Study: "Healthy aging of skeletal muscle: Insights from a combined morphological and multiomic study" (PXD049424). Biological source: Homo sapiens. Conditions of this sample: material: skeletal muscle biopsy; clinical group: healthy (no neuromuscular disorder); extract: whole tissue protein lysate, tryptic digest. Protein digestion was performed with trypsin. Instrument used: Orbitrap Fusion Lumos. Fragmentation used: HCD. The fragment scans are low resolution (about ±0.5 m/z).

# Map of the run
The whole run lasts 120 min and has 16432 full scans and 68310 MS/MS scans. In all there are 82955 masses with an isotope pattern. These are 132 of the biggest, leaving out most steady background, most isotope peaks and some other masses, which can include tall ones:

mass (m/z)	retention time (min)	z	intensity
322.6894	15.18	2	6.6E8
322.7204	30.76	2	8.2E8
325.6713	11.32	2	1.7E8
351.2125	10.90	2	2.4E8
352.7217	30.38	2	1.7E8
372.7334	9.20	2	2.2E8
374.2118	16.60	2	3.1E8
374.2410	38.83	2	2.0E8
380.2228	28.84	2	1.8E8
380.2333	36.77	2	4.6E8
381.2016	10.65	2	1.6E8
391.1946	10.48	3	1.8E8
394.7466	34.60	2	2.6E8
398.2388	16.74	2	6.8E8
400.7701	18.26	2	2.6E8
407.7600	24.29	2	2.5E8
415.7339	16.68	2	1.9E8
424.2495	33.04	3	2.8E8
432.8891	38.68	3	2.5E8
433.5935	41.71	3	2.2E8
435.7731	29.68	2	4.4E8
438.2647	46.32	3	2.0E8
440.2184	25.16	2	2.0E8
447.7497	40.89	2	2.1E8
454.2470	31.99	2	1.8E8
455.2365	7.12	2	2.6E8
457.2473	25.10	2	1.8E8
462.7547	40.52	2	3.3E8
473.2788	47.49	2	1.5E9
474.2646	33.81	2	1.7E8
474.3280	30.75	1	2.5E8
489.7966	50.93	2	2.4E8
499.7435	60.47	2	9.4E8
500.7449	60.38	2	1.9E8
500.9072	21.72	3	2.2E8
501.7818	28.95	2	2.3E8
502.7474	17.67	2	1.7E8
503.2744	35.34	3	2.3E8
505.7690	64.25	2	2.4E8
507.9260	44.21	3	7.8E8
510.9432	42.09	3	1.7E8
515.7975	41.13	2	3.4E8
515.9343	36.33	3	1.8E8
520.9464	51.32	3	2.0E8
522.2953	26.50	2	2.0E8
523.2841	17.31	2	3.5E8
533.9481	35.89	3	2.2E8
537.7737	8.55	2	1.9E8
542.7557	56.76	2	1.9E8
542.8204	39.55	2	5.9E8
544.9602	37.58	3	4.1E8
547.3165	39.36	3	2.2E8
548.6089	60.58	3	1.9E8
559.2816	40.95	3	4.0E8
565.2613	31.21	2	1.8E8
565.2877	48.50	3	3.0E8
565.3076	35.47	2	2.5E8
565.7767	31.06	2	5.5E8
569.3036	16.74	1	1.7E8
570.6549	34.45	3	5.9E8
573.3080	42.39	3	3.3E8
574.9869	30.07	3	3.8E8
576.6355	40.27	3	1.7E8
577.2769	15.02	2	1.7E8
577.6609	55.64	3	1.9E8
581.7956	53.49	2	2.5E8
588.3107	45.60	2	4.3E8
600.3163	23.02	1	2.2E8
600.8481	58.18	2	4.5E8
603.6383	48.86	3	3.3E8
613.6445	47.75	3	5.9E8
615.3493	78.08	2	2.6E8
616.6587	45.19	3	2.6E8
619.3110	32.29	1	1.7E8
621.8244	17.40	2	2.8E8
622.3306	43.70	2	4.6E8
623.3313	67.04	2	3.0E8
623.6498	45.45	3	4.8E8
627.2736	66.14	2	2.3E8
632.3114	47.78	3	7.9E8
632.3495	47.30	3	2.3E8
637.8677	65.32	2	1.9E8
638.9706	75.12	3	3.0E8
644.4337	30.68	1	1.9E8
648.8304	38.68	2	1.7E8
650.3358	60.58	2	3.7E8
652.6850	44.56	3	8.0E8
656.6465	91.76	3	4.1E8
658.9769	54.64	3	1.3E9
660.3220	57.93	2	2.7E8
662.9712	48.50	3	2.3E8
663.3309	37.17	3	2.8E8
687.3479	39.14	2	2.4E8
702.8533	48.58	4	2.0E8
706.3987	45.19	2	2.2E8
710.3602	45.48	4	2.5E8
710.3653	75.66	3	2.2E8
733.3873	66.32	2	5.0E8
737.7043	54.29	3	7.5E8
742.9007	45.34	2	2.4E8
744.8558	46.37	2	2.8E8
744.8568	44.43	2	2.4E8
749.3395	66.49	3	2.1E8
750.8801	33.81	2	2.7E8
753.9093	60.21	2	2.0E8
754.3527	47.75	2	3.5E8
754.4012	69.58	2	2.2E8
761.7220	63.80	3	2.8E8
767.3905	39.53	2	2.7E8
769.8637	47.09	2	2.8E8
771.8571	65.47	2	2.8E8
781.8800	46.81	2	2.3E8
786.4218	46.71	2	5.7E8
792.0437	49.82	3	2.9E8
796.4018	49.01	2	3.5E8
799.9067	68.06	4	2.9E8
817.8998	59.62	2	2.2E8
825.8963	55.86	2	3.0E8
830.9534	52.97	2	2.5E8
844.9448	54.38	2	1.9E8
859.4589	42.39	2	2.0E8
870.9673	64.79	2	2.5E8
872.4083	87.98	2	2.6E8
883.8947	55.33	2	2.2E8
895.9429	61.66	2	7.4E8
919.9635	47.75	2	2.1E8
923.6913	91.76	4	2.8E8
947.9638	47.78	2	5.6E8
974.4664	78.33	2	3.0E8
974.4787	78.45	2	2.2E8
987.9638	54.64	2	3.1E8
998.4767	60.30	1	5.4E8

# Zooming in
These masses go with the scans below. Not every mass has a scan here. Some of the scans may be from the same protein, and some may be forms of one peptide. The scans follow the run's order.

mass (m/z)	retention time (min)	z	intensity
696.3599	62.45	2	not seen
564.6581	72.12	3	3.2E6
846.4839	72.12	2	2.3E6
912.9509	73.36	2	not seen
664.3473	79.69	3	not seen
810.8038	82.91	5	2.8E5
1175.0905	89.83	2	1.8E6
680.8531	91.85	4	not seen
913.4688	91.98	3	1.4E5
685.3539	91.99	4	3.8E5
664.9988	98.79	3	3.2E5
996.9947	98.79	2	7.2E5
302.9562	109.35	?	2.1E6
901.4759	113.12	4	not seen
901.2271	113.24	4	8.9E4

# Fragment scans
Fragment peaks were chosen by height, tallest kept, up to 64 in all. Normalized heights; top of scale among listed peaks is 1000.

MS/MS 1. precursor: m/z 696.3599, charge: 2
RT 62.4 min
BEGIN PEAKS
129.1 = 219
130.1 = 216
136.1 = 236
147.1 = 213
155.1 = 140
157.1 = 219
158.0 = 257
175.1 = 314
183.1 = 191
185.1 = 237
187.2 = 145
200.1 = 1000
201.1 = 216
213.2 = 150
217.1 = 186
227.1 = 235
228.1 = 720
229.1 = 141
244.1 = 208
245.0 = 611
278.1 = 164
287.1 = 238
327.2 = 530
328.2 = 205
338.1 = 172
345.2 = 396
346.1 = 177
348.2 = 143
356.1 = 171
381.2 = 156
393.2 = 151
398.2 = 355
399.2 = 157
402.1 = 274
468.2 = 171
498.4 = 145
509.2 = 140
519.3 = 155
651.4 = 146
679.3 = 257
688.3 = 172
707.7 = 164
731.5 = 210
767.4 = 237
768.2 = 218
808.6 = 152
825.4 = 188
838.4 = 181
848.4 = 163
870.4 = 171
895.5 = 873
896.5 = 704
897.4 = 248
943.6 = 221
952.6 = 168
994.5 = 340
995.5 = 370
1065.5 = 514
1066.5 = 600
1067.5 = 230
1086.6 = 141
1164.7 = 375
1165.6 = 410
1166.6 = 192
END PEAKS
Best hit: NIVAVGAGFCDGLR
Match probability: 90%
Peak assignments:
BEGIN PEAKS
129.1 = 219 (?)
130.1 = 216 (?)
136.1 = 236 (?)
147.1 = 213 (?)
155.1 = 140 (?)
157.1 = 219 (y1-H2O)
158.0 = 257 (?)
175.1 = 314 (y1)
183.1 = 191 (?)
185.1 = 237 (?)
187.2 = 145 (?)
200.1 = 1000 (a2)
201.1 = 216 (?)
213.2 = 150 (?)
217.1 = 186 (?)
227.1 = 235 (?)
228.1 = 720 (b2)
229.1 = 141 (?)
244.1 = 208 (?)
245.0 = 611 (?)
278.1 = 164 (?)
287.1 = 238 (?)
327.2 = 530 (b3)
328.2 = 205 (?)
338.1 = 172 (?)
345.2 = 396 (y3)
346.1 = 177 (?)
348.2 = 143 (?)
356.1 = 171 (?)
381.2 = 156 (b4-NH3)
393.2 = 151 (?)
398.2 = 355 (b4)
399.2 = 157 (?)
402.1 = 274 (?)
468.2 = 171 (?)
498.4 = 145 (?)
509.2 = 140 (?)
519.3 = 155 (?)
651.4 = 146 (?)
679.3 = 257 (?)
688.3 = 172 (?)
707.7 = 164 (?)
731.5 = 210 (?)
767.4 = 237 (y7)
768.2 = 218 (?)
808.6 = 152 (?)
825.4 = 188 (?)
838.4 = 181 (y8)
848.4 = 163 (?)
870.4 = 171 (?)
895.5 = 873 (y9)
896.5 = 704 (?)
897.4 = 248 (?)
943.6 = 221 (?)
952.6 = 168 (?)
994.5 = 340 (y10)
995.5 = 370 (?)
1065.5 = 514 (y11)
1066.5 = 600 (?)
1067.5 = 230 (?)
1086.6 = 141 (b12-H2O)
1164.7 = 375 (y12)
1165.6 = 410 (?)
1166.6 = 192 (?)
END PEAKS

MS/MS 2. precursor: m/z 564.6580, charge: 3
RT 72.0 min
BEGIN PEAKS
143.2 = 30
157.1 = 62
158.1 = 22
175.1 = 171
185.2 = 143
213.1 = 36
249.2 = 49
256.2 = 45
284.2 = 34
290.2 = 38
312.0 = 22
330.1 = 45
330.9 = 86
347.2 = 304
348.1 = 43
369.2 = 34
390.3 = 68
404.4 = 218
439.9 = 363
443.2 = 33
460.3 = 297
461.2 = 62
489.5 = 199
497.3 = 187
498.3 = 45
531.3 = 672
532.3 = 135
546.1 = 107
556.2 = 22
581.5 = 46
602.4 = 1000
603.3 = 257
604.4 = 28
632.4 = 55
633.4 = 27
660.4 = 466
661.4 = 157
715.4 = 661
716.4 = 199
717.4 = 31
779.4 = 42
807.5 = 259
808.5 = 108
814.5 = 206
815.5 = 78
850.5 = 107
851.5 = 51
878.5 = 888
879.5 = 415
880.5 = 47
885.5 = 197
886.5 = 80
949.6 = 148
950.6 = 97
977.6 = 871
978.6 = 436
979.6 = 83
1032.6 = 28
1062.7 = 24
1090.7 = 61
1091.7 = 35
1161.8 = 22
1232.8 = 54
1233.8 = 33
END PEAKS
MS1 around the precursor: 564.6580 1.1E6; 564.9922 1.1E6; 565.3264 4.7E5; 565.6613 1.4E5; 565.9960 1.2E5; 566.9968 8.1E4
Best hit: RVIQYFAVIAAIGDR
Match probability: 99%
Peak assignments:
BEGIN PEAKS
143.2 = 30 (?)
157.1 = 62 (y1-H2O)
158.1 = 22 (?)
175.1 = 171 (y1)
185.2 = 143 (b3++)
213.1 = 36 (?)
249.2 = 49 (b4++)
256.2 = 45 (b2)
284.2 = 34 (?)
290.2 = 38 (y2)
312.0 = 22 (?)
330.1 = 45 (y3-NH3)
330.9 = 86 (b5++)
347.2 = 304 (y3)
348.1 = 43 (?)
369.2 = 34 (b3)
390.3 = 68 (?)
404.4 = 218 (b6++)
439.9 = 363 (b7++)
443.2 = 33 (?)
460.3 = 297 (y4)
461.2 = 62 (y4 isotope)
489.5 = 199 (b8++)
497.3 = 187 (b4)
498.3 = 45 (b4 isotope)
531.3 = 672 (y5)
532.3 = 135 (y5 isotope)
546.1 = 107 (b9++)
556.2 = 22 (?)
581.5 = 46 (b10++)
602.4 = 1000 (y6)
603.3 = 257 (y6 isotope)
604.4 = 28 (?)
632.4 = 55 (a5)
633.4 = 27 (?)
660.4 = 466 (b5)
661.4 = 157 (b5 isotope)
715.4 = 661 (y7)
716.4 = 199 (y7 isotope)
717.4 = 31 (?)
779.4 = 42 (a6)
807.5 = 259 (b6)
808.5 = 108 (b6 isotope)
814.5 = 206 (y8)
815.5 = 78 (y8 isotope)
850.5 = 107 (a7)
851.5 = 51 (?)
878.5 = 888 (b7)
879.5 = 415 (b7 isotope)
880.5 = 47 (?)
885.5 = 197 (y9)
886.5 = 80 (y9 isotope)
949.6 = 148 (a8)
950.6 = 97 (?)
977.6 = 871 (b8)
978.6 = 436 (b8 isotope)
979.6 = 83 (?)
1032.6 = 28 (y10)
1062.7 = 24 (?)
1090.7 = 61 (b9)
1091.7 = 35 (b9 isotope)
1161.8 = 22 (b10)
1232.8 = 54 (b11)
1233.8 = 33 (b11 isotope)
END PEAKS

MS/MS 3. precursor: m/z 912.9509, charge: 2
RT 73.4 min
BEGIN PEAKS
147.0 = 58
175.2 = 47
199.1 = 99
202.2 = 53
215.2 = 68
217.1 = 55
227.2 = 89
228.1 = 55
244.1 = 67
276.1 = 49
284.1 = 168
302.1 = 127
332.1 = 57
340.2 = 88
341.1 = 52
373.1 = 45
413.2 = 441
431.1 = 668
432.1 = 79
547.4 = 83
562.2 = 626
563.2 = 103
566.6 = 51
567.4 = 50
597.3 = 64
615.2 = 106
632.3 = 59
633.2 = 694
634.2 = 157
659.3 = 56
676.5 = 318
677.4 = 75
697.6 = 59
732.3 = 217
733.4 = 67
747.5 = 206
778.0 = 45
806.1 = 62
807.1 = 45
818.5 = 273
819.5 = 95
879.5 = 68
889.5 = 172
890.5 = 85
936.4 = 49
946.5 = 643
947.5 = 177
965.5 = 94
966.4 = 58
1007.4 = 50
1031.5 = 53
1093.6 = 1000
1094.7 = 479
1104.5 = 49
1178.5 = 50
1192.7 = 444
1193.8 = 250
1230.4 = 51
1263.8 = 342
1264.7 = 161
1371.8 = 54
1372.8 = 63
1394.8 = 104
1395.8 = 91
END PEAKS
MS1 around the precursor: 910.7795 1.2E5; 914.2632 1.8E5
Best hit: (ac)-GDSEMAVFGAAAPYLRK
Match probability: 99%
Peak assignments:
BEGIN PEAKS
147.0 = 58 (?)
175.2 = 47 (?)
199.1 = 99 (?)
202.2 = 53 (?)
215.2 = 68 (b2)
217.1 = 55 (?)
227.2 = 89 (?)
228.1 = 55 (?)
244.1 = 67 (?)
276.1 = 49 (?)
284.1 = 168 (b3-H2O)
302.1 = 127 (b3)
332.1 = 57 (?)
340.2 = 88 (?)
341.1 = 52 (?)
373.1 = 45 (?)
413.2 = 441 (b4-H2O)
431.1 = 668 (b4)
432.1 = 79 (b4 isotope)
547.4 = 83 (y10++)
562.2 = 626 (b5)
563.2 = 103 (b5 isotope)
566.6 = 51 (?)
567.4 = 50 (?)
597.3 = 64 (?)
615.2 = 106 (b6-H2O)
632.3 = 59 (y12++)
633.2 = 694 (b6)
634.2 = 157 (b6 isotope)
659.3 = 56 (?)
676.5 = 318 (y5)
677.4 = 75 (y5 isotope)
697.6 = 59 (?)
732.3 = 217 (b7)
733.4 = 67 (b7 isotope)
747.5 = 206 (y6)
778.0 = 45 (?)
806.1 = 62 (y15++)
807.1 = 45 (?)
818.5 = 273 (y7)
819.5 = 95 (y7 isotope)
879.5 = 68 (b8)
889.5 = 172 (y8)
890.5 = 85 (y8 isotope)
936.4 = 49 (b9)
946.5 = 643 (y9)
947.5 = 177 (y9 isotope)
965.5 = 94 (?)
966.4 = 58 (?)
1007.4 = 50 (b10)
1031.5 = 53 (?)
1093.6 = 1000 (y10)
1094.7 = 479 (y10 isotope)
1104.5 = 49 (?)
1178.5 = 50 (?)
1192.7 = 444 (y11)
1193.8 = 250 (y11 isotope)
1230.4 = 51 (?)
1263.8 = 342 (y12)
1264.7 = 161 (y12 isotope)
1371.8 = 54 (?)
1372.8 = 63 (?)
1394.8 = 104 (y13)
1395.8 = 91 (y13 isotope)
END PEAKS

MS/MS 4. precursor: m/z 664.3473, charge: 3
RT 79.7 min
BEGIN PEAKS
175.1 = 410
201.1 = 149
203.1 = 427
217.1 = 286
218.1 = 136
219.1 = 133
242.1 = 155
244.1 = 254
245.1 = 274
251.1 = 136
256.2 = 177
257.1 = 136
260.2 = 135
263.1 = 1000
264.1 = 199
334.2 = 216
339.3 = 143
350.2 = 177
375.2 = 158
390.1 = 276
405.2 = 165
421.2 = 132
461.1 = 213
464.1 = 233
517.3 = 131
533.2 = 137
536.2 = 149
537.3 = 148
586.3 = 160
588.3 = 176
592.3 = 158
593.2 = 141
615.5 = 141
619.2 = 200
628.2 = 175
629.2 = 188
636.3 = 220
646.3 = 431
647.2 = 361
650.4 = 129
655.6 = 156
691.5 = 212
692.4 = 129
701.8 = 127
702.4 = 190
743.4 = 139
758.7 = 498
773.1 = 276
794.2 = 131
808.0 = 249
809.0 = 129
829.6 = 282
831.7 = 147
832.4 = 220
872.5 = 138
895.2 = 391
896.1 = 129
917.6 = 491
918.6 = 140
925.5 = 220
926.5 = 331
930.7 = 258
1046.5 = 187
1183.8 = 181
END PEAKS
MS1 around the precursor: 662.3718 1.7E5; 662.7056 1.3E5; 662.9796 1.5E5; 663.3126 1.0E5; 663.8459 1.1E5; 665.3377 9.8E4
Best hit: MAMLTFLHEPAVLYNLK
Match probability: 90%
Peak assignments:
BEGIN PEAKS
175.1 = 410 (a2)
201.1 = 149 (?)
203.1 = 427 (b2)
217.1 = 286 (?)
218.1 = 136 (?)
219.1 = 133 (?)
242.1 = 155 (?)
244.1 = 254 (?)
245.1 = 274 (?)
251.1 = 136 (?)
256.2 = 177 (?)
257.1 = 136 (?)
260.2 = 135 (y2)
263.1 = 1000 (?)
264.1 = 199 (?)
334.2 = 216 (b3)
339.3 = 143 (?)
350.2 = 177 (?)
375.2 = 158 (?)
390.1 = 276 (?)
405.2 = 165 (?)
421.2 = 132 (?)
461.1 = 213 (?)
464.1 = 233 (?)
517.3 = 131 (?)
533.2 = 137 (?)
536.2 = 149 (?)
537.3 = 148 (?)
586.3 = 160 (b10++)
588.3 = 176 (?)
592.3 = 158 (y10++)
593.2 = 141 (?)
615.5 = 141 (?)
619.2 = 200 (?)
628.2 = 175 (?)
629.2 = 188 (?)
636.3 = 220 (?)
646.3 = 431 (?)
647.2 = 361 (?)
650.4 = 129 (y5)
655.6 = 156 (?)
691.5 = 212 (?)
692.4 = 129 (?)
701.8 = 127 (?)
702.4 = 190 (?)
743.4 = 139 (?)
758.7 = 498 (?)
773.1 = 276 (y13++)
794.2 = 131 (?)
808.0 = 249 (?)
809.0 = 129 (?)
829.6 = 282 (y14++)
831.7 = 147 (?)
832.4 = 220 (?)
872.5 = 138 (?)
895.2 = 391 (y15++)
896.1 = 129 (?)
917.6 = 491 (y8)
918.6 = 140 (y8 isotope)
925.5 = 220 (?)
926.5 = 331 (?)
930.7 = 258 (y16++)
1046.5 = 187 (y9)
1183.8 = 181 (y10)
END PEAKS

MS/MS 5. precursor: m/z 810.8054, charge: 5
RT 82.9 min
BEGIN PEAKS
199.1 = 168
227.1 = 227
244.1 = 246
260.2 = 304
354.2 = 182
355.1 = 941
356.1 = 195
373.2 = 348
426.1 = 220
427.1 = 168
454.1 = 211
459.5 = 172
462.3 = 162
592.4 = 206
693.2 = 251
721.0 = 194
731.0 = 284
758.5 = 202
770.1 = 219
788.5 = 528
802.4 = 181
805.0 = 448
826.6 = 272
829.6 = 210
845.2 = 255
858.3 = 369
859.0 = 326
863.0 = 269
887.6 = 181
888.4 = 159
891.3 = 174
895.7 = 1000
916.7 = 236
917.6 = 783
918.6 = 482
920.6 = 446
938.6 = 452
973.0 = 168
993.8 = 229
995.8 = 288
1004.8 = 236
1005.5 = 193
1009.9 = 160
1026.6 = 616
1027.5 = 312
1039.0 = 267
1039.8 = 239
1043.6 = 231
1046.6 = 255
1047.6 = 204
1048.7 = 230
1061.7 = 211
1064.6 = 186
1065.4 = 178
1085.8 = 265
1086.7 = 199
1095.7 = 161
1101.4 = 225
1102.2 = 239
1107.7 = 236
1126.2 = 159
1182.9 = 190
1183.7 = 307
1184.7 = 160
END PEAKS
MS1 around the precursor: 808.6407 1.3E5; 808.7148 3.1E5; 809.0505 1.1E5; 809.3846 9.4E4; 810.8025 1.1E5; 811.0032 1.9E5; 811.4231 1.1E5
Best hit: EDQVMQQNPPKFDKIEDMAM(ox)LTFLHEPAVLYNLK picked at isotope +1
Match probability: 60%
Close rivals: EDQVMQQNPPKFDKIEDM(ox)AMLTFLHEPAVLYNLK picked at isotope +1 (20%)
Peak assignments (best match):
BEGIN PEAKS
199.1 = 168 (?)
227.1 = 227 (b2-H2O)
244.1 = 246 (?)
260.2 = 304 (y2)
354.2 = 182 (?)
355.1 = 941 (b3-H2O)
356.1 = 195 (b3-H2O isotope)
373.2 = 348 (b3)
426.1 = 220 (?)
427.1 = 168 (?)
454.1 = 211 (b4-H2O)
459.5 = 172 (y8++)
462.3 = 162 (?)
592.4 = 206 (y10++)
693.2 = 251 (?)
721.0 = 194 (?)
731.0 = 284 (?)
758.5 = 202 (?)
770.1 = 219 (?)
788.5 = 528 (?)
802.4 = 181 (?)
805.0 = 448 (?)
826.6 = 272 (?)
829.6 = 210 (y14++)
845.2 = 255 (?)
858.3 = 369 (?)
859.0 = 326 (?)
863.0 = 269 (?)
887.6 = 181 (?)
888.4 = 159 (?)
891.3 = 174 (?)
895.7 = 1000 (?)
916.7 = 236 (?)
917.6 = 783 (y8)
918.6 = 482 (y8 isotope)
920.6 = 446 (?)
938.6 = 452 (y16++)
973.0 = 168 (?)
993.8 = 229 (?)
995.8 = 288 (?)
1004.8 = 236 (?)
1005.5 = 193 (?)
1009.9 = 160 (?)
1026.6 = 616 (y26+++)
1027.5 = 312 (?)
1039.0 = 267 (?)
1039.8 = 239 (?)
1043.6 = 231 (?)
1046.6 = 255 (y9)
1047.6 = 204 (y9 isotope)
1048.7 = 230 (?)
1061.7 = 211 (y18++)
1064.6 = 186 (?)
1065.4 = 178 (?)
1085.8 = 265 (?)
1086.7 = 199 (?)
1095.7 = 161 (?)
1101.4 = 225 (?)
1102.2 = 239 (?)
1107.7 = 236 (?)
1126.2 = 159 (y19++)
1182.9 = 190 (y20++)
1183.7 = 307 (y10)
1184.7 = 160 (y10 isotope)
END PEAKS

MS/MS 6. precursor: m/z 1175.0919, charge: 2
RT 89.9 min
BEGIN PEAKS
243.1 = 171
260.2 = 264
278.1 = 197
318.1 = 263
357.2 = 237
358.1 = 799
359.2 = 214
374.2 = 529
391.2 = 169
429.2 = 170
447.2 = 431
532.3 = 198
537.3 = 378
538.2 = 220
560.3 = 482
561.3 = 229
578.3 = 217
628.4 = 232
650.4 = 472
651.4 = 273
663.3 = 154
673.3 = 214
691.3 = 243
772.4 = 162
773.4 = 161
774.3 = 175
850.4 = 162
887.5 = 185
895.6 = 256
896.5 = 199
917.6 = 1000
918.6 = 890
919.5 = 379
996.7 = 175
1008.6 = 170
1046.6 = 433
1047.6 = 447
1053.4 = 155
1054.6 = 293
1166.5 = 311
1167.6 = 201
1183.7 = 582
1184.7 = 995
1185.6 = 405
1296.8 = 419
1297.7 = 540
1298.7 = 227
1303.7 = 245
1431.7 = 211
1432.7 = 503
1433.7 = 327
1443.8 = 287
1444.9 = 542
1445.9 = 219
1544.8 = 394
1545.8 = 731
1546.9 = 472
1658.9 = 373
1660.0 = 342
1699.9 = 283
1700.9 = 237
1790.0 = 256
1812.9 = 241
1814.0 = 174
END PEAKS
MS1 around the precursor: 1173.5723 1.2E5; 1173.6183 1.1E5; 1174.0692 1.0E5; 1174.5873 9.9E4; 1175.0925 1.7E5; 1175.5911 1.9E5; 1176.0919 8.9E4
Best hit: no confident match

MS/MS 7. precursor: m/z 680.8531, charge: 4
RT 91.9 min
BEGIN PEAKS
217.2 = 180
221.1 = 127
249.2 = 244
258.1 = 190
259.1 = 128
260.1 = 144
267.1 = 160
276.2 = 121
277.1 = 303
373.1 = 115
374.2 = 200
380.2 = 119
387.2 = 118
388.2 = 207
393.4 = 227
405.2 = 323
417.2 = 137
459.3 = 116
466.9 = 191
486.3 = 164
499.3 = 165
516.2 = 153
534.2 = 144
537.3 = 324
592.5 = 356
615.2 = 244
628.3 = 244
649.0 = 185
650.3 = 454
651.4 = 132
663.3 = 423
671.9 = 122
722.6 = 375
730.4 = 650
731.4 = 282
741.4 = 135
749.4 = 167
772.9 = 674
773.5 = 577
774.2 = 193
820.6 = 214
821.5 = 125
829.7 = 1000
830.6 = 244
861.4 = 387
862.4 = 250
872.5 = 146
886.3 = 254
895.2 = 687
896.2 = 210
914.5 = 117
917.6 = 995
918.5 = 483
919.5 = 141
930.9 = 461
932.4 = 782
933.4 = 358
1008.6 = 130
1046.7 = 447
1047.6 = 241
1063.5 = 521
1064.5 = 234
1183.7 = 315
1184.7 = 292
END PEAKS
Relative to scan 4, the neutral mass is about 729.36 Da heavier. Shared peaks include that scan's y8, y9, y10, y10++, y13++, y14++, y15++ and y16++. Shifted by that mass: that scan's b2 to 932.4 (b8 here), b3 to 1063.5 (b9 here).
Best hit: FD(-h2o)KIEDMAMLTFLHEPAVLYNLK
Match probability: 50%
Close rivals: FDKIE(-h2o)DMAMLTFLHEPAVLYNLK (20%); FDKIED(-h2o)MAMLTFLHEPAVLYNLK (15%)
Peak assignments (best match):
BEGIN PEAKS
217.2 = 180 (a2)
221.1 = 127 (?)
249.2 = 244 (?)
258.1 = 190 (?)
259.1 = 128 (?)
260.1 = 144 (y2)
267.1 = 160 (?)
276.2 = 121 (?)
277.1 = 303 (?)
373.1 = 115 (b3)
374.2 = 200 (y3)
380.2 = 119 (?)
387.2 = 118 (?)
388.2 = 207 (?)
393.4 = 227 (?)
405.2 = 323 (?)
417.2 = 137 (?)
459.3 = 116 (y8++)
466.9 = 191 (b8++)
486.3 = 164 (b4)
499.3 = 165 (?)
516.2 = 153 (?)
534.2 = 144 (?)
537.3 = 324 (y4)
592.5 = 356 (y10++)
615.2 = 244 (b5)
628.3 = 244 (?)
649.0 = 185 (y11++)
650.3 = 454 (y5)
651.4 = 132 (y5 isotope)
663.3 = 423 (?)
671.9 = 122 (?)
722.6 = 375 (y12++)
730.4 = 650 (b6)
731.4 = 282 (?)
741.4 = 135 (?)
749.4 = 167 (y6)
772.9 = 674 (y13++)
773.5 = 577 (?)
774.2 = 193 (?)
820.6 = 214 (y7)
821.5 = 125 (y7 isotope)
829.7 = 1000 (y14++)
830.6 = 244 (?)
861.4 = 387 (b7)
862.4 = 250 (b7 isotope)
872.5 = 146 (?)
886.3 = 254 (?)
895.2 = 687 (y15++)
896.2 = 210 (?)
914.5 = 117 (b8-H2O)
917.6 = 995 (y8)
918.5 = 483 (y8 isotope)
919.5 = 141 (?)
930.9 = 461 (y16++)
932.4 = 782 (b8)
933.4 = 358 (b8 isotope)
1008.6 = 130 (?)
1046.7 = 447 (y9)
1047.6 = 241 (y9 isotope)
1063.5 = 521 (b9)
1064.5 = 234 (b9 isotope)
1183.7 = 315 (y10)
1184.7 = 292 (y10 isotope)
END PEAKS

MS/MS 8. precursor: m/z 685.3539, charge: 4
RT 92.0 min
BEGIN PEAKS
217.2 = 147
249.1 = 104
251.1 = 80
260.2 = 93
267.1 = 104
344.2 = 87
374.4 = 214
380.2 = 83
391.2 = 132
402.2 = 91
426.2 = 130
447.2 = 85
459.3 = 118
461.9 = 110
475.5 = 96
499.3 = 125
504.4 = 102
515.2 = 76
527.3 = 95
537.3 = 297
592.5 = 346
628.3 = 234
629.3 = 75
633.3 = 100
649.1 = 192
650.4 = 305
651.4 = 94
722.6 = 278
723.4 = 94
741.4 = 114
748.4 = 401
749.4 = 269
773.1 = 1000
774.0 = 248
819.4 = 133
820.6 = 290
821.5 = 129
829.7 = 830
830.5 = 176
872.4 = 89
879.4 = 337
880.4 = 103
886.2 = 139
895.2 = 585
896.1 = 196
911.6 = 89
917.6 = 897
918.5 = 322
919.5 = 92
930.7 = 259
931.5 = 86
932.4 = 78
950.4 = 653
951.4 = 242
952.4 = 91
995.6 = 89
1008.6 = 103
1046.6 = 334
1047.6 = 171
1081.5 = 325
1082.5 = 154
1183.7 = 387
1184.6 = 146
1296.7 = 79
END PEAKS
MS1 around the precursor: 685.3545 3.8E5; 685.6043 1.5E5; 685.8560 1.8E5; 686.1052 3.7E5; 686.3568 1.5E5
Compared with scan 4, the neutral mass is about 747.37 Da heavier. Recurring here: scan 4's y8, y9, y10, y10++, y13++, y14++, y15++ and y16++. Shifted by that mass: that scan's b2 to 950.4 (b8 here), b3 to 1081.5 (b9 here).
Best hit: FDKIEDMAMLTFLHEPAVLYNLK
Match probability: 99%
Peak assignments:
BEGIN PEAKS
217.2 = 147 (?)
249.1 = 104 (?)
251.1 = 80 (?)
260.2 = 93 (y2)
267.1 = 104 (?)
344.2 = 87 (?)
374.4 = 214 (y3)
380.2 = 83 (?)
391.2 = 132 (b3)
402.2 = 91 (?)
426.2 = 130 (?)
447.2 = 85 (?)
459.3 = 118 (y8++)
461.9 = 110 (?)
475.5 = 96 (?)
499.3 = 125 (?)
504.4 = 102 (b4)
515.2 = 76 (?)
527.3 = 95 (?)
537.3 = 297 (y4)
592.5 = 346 (y10++)
628.3 = 234 (?)
629.3 = 75 (?)
633.3 = 100 (b5)
649.1 = 192 (y11++)
650.4 = 305 (y5)
651.4 = 94 (y5 isotope)
722.6 = 278 (y12++)
723.4 = 94 (?)
741.4 = 114 (?)
748.4 = 401 (b6)
749.4 = 269 (?)
773.1 = 1000 (y13++)
774.0 = 248 (?)
819.4 = 133 (?)
820.6 = 290 (y7)
821.5 = 129 (y7 isotope)
829.7 = 830 (y14++)
830.5 = 176 (?)
872.4 = 89 (?)
879.4 = 337 (b7)
880.4 = 103 (b7 isotope)
886.2 = 139 (y15-H2O++)
895.2 = 585 (y15++)
896.1 = 196 (?)
911.6 = 89 (b15++)
917.6 = 897 (y8)
918.5 = 322 (y8 isotope)
919.5 = 92 (?)
930.7 = 259 (y16++)
931.5 = 86 (?)
932.4 = 78 (?)
950.4 = 653 (b8)
951.4 = 242 (b8 isotope)
952.4 = 91 (?)
995.6 = 89 (b17++)
1008.6 = 103 (?)
1046.6 = 334 (y9)
1047.6 = 171 (y9 isotope)
1081.5 = 325 (b9)
1082.5 = 154 (b9 isotope)
1183.7 = 387 (y10)
1184.6 = 146 (y10 isotope)
1296.7 = 79 (?)
END PEAKS

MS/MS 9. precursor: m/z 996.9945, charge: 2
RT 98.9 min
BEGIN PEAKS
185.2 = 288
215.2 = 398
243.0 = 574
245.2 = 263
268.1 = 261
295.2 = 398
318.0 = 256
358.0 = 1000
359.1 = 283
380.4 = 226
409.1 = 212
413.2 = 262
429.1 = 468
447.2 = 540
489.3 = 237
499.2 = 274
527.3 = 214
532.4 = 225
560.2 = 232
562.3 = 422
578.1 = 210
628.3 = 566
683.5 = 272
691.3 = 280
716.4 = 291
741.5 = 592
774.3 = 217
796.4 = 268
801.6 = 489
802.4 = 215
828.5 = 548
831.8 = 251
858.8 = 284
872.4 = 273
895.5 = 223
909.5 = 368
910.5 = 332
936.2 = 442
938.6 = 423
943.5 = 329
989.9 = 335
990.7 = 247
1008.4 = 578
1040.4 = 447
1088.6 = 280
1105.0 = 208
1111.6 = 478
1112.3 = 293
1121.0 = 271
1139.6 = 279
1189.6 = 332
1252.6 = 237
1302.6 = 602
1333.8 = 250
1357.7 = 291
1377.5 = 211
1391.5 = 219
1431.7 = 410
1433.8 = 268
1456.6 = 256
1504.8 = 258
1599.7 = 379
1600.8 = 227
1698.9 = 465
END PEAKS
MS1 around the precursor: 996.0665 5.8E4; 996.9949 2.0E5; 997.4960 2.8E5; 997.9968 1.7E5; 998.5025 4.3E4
Best hit: IEDMAMLTFLHEPAVLY
Match probability: 99%
Peak assignments:
BEGIN PEAKS
185.2 = 288 (?)
215.2 = 398 (a2)
243.0 = 574 (b2)
245.2 = 263 (?)
268.1 = 261 (?)
295.2 = 398 (y2)
318.0 = 256 (?)
358.0 = 1000 (b3)
359.1 = 283 (b3 isotope)
380.4 = 226 (?)
409.1 = 212 (?)
413.2 = 262 (?)
429.1 = 468 (?)
447.2 = 540 (?)
489.3 = 237 (b4)
499.2 = 274 (?)
527.3 = 214 (?)
532.4 = 225 (?)
560.2 = 232 (b5)
562.3 = 422 (y5)
578.1 = 210 (?)
628.3 = 566 (?)
683.5 = 272 (?)
691.3 = 280 (b6 or y6)
716.4 = 291 (b12++)
741.5 = 592 (?)
774.3 = 217 (?)
796.4 = 268 (?)
801.6 = 489 (?)
802.4 = 215 (?)
828.5 = 548 (y7)
831.8 = 251 (?)
858.8 = 284 (?)
872.4 = 273 (?)
895.5 = 223 (?)
909.5 = 368 (?)
910.5 = 332 (?)
936.2 = 442 (?)
938.6 = 423 (?)
943.5 = 329 (?)
989.9 = 335 (?)
990.7 = 247 (?)
1008.4 = 578 (?)
1040.4 = 447 (?)
1088.6 = 280 (y9)
1105.0 = 208 (?)
1111.6 = 478 (?)
1112.3 = 293 (?)
1121.0 = 271 (?)
1139.6 = 279 (?)
1189.6 = 332 (y10)
1252.6 = 237 (?)
1302.6 = 602 (y11 or b11)
1333.8 = 250 (?)
1357.7 = 291 (?)
1377.5 = 211 (?)
1391.5 = 219 (?)
1431.7 = 410 (b12)
1433.8 = 268 (y12)
1456.6 = 256 (?)
1504.8 = 258 (y13)
1599.7 = 379 (b14)
1600.8 = 227 (b14 isotope)
1698.9 = 465 (b15)
END PEAKS

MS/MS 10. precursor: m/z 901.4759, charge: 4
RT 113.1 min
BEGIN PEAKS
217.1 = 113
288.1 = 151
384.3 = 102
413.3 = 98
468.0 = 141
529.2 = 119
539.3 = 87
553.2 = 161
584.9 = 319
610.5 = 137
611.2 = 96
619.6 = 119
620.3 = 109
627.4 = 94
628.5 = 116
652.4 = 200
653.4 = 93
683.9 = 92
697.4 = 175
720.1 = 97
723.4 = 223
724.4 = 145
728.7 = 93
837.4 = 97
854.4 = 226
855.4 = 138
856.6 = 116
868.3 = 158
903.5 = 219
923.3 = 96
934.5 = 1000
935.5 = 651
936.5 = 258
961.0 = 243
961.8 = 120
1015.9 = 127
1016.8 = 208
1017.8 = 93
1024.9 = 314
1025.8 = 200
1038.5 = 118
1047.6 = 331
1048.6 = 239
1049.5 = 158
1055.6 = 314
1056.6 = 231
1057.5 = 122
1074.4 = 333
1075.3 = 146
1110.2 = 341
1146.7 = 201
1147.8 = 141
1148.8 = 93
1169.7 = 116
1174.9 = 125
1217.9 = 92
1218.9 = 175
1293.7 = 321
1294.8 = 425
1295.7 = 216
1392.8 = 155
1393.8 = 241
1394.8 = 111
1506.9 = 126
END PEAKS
Best hit: LPENVVAMSNLSEAVQDADLLVFVIPHQ(deam)FIHR
Match probability: 60%
Peak assignments:
BEGIN PEAKS
217.1 = 113 (?)
288.1 = 151 (?)
384.3 = 102 (?)
413.3 = 98 (?)
468.0 = 141 (?)
529.2 = 119 (?)
539.3 = 87 (?)
553.2 = 161 (b5)
584.9 = 319 (b11++)
610.5 = 137 (?)
611.2 = 96 (?)
619.6 = 119 (?)
620.3 = 109 (?)
627.4 = 94 (?)
628.5 = 116 (b12++)
652.4 = 200 (b6)
653.4 = 93 (b6 isotope)
683.9 = 92 (?)
697.4 = 175 (y11++)
720.1 = 97 (?)
723.4 = 223 (b7)
724.4 = 145 (?)
728.7 = 93 (?)
837.4 = 97 (b8-NH3)
854.4 = 226 (b8)
855.4 = 138 (b8 isotope)
856.6 = 116 (?)
868.3 = 158 (y14++)
903.5 = 219 (y15++)
923.3 = 96 (?)
934.5 = 1000 (?)
935.5 = 651 (?)
936.5 = 258 (?)
961.0 = 243 (y16++ or y25+++)
961.8 = 120 (?)
1015.9 = 127 (?)
1016.8 = 208 (?)
1017.8 = 93 (?)
1024.9 = 314 (y17++)
1025.8 = 200 (?)
1038.5 = 118 (b10-NH3)
1047.6 = 331 (?)
1048.6 = 239 (y8)
1049.5 = 158 (y8 isotope)
1055.6 = 314 (b10)
1056.6 = 231 (b10 isotope)
1057.5 = 122 (?)
1074.4 = 333 (y18++)
1075.3 = 146 (?)
1110.2 = 341 (y19++)
1146.7 = 201 (?)
1147.8 = 141 (?)
1148.8 = 93 (?)
1169.7 = 116 (?)
1174.9 = 125 (y20++)
1217.9 = 92 (?)
1218.9 = 175 (?)
1293.7 = 321 (?)
1294.8 = 425 (y10)
1295.7 = 216 (y10 isotope)
1392.8 = 155 (?)
1393.8 = 241 (y11)
1394.8 = 111 (y11 isotope)
1506.9 = 126 (y12)
END PEAKS

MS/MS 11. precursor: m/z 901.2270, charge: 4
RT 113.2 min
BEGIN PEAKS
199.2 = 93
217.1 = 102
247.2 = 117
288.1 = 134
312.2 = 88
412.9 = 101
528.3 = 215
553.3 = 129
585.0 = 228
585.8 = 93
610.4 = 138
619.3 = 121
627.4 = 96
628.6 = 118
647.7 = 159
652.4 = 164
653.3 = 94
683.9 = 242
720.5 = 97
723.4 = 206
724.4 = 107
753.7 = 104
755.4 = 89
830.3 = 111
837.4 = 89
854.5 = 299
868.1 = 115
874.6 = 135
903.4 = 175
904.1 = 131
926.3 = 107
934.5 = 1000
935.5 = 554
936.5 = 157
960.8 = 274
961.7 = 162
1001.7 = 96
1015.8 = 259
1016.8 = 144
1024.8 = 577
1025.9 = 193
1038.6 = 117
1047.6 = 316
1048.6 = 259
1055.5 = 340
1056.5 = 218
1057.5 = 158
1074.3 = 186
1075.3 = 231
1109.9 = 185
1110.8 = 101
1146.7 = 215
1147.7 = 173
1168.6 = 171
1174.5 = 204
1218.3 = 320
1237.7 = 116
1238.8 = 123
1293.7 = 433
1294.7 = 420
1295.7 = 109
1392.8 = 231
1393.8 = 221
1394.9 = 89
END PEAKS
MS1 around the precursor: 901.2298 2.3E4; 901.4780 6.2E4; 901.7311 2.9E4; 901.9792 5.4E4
Best hit: LPENVVAMSNLSEAVQDADLLVFVIPHQFIHR
Match probability: 99%
Peak assignments:
BEGIN PEAKS
199.2 = 93 (?)
217.1 = 102 (?)
247.2 = 117 (?)
288.1 = 134 (?)
312.2 = 88 (y2)
412.9 = 101 (?)
528.3 = 215 (?)
553.3 = 129 (b5)
585.0 = 228 (?)
585.8 = 93 (?)
610.4 = 138 (?)
619.3 = 121 (?)
627.4 = 96 (?)
628.6 = 118 (?)
647.7 = 159 (?)
652.4 = 164 (b6)
653.3 = 94 (?)
683.9 = 242 (?)
720.5 = 97 (?)
723.4 = 206 (b7)
724.4 = 107 (b7 isotope)
753.7 = 104 (?)
755.4 = 89 (?)
830.3 = 111 (?)
837.4 = 89 (y6 or b8-NH3)
854.5 = 299 (b8)
868.1 = 115 (?)
874.6 = 135 (?)
903.4 = 175 (?)
904.1 = 131 (?)
926.3 = 107 (?)
934.5 = 1000 (y7)
935.5 = 554 (y7 isotope)
936.5 = 157 (?)
960.8 = 274 (y16++ or y25+++)
961.7 = 162 (?)
1001.7 = 96 (?)
1015.8 = 259 (?)
1016.8 = 144 (?)
1024.8 = 577 (y17++)
1025.9 = 193 (?)
1038.6 = 117 (?)
1047.6 = 316 (y8)
1048.6 = 259 (y8 isotope)
1055.5 = 340 (b10)
1056.5 = 218 (b10 isotope)
1057.5 = 158 (?)
1074.3 = 186 (y18++)
1075.3 = 231 (?)
1109.9 = 185 (y19++)
1110.8 = 101 (?)
1146.7 = 215 (y9)
1147.7 = 173 (y9 isotope)
1168.6 = 171 (b11)
1174.5 = 204 (y20++)
1218.3 = 320 (?)
1237.7 = 116 (b12-H2O)
1238.8 = 123 (?)
1293.7 = 433 (y10)
1294.7 = 420 (y10 isotope)
1295.7 = 109 (?)
1392.8 = 231 (y11)
1393.8 = 221 (y11 isotope)
1394.9 = 89 (?)
END PEAKS

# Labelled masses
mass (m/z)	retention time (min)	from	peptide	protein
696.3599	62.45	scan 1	NIVAVGAGFCDGLR	GPD1L
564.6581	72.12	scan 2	RVIQYFAVIAAIGDR	MYH7
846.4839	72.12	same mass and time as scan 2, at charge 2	RVIQYFAVIAAIGDR	MYH7
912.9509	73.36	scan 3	(ac)-GDSEMAVFGAAAPYLRK	MYH7
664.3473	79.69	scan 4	MAMLTFLHEPAVLYNLK	MYH7
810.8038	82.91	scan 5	EDQVMQQNPPKFDKIEDMAM(ox)LTFLHEPAVLYNLK picked at isotope +1 (uncertain)	MYH7, if the peptide is right
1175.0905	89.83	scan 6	unknown	-
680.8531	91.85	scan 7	FD(-h2o)KIEDMAMLTFLHEPAVLYNLK (site uncertain)	MYH7
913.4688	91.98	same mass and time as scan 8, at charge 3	FDKIEDMAMLTFLHEPAVLYNLK	MYH7
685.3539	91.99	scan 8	FDKIEDMAMLTFLHEPAVLYNLK	MYH7
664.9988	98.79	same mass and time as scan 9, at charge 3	IEDMAMLTFLHEPAVLY	MYH7
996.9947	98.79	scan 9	IEDMAMLTFLHEPAVLY	MYH7
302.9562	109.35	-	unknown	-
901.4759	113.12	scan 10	LPENVVAMSNLSEAVQDADLLVFVIPHQ(deam)FIHR (uncertain)	GPD1L, if the peptide is right
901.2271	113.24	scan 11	LPENVVAMSNLSEAVQDADLLVFVIPHQFIHR	GPD1L

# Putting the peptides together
- Scans 1 and 11: 2 peptides of Glycerol-3-phosphate dehydrogenase 1-like protein (GPD1L, Q8N335). These scans cover residues 71-102 and 207-220 of its 351 residues. Scan 10 may belong here too.
- Scans 2, 3, 4, 7, 8 and 9: 5 peptides of Myosin-7 (MYH7, P12883). These scans cover residues 2-18, 84-106 and 190-204 of its 1935 residues. Scan 5 may belong here too.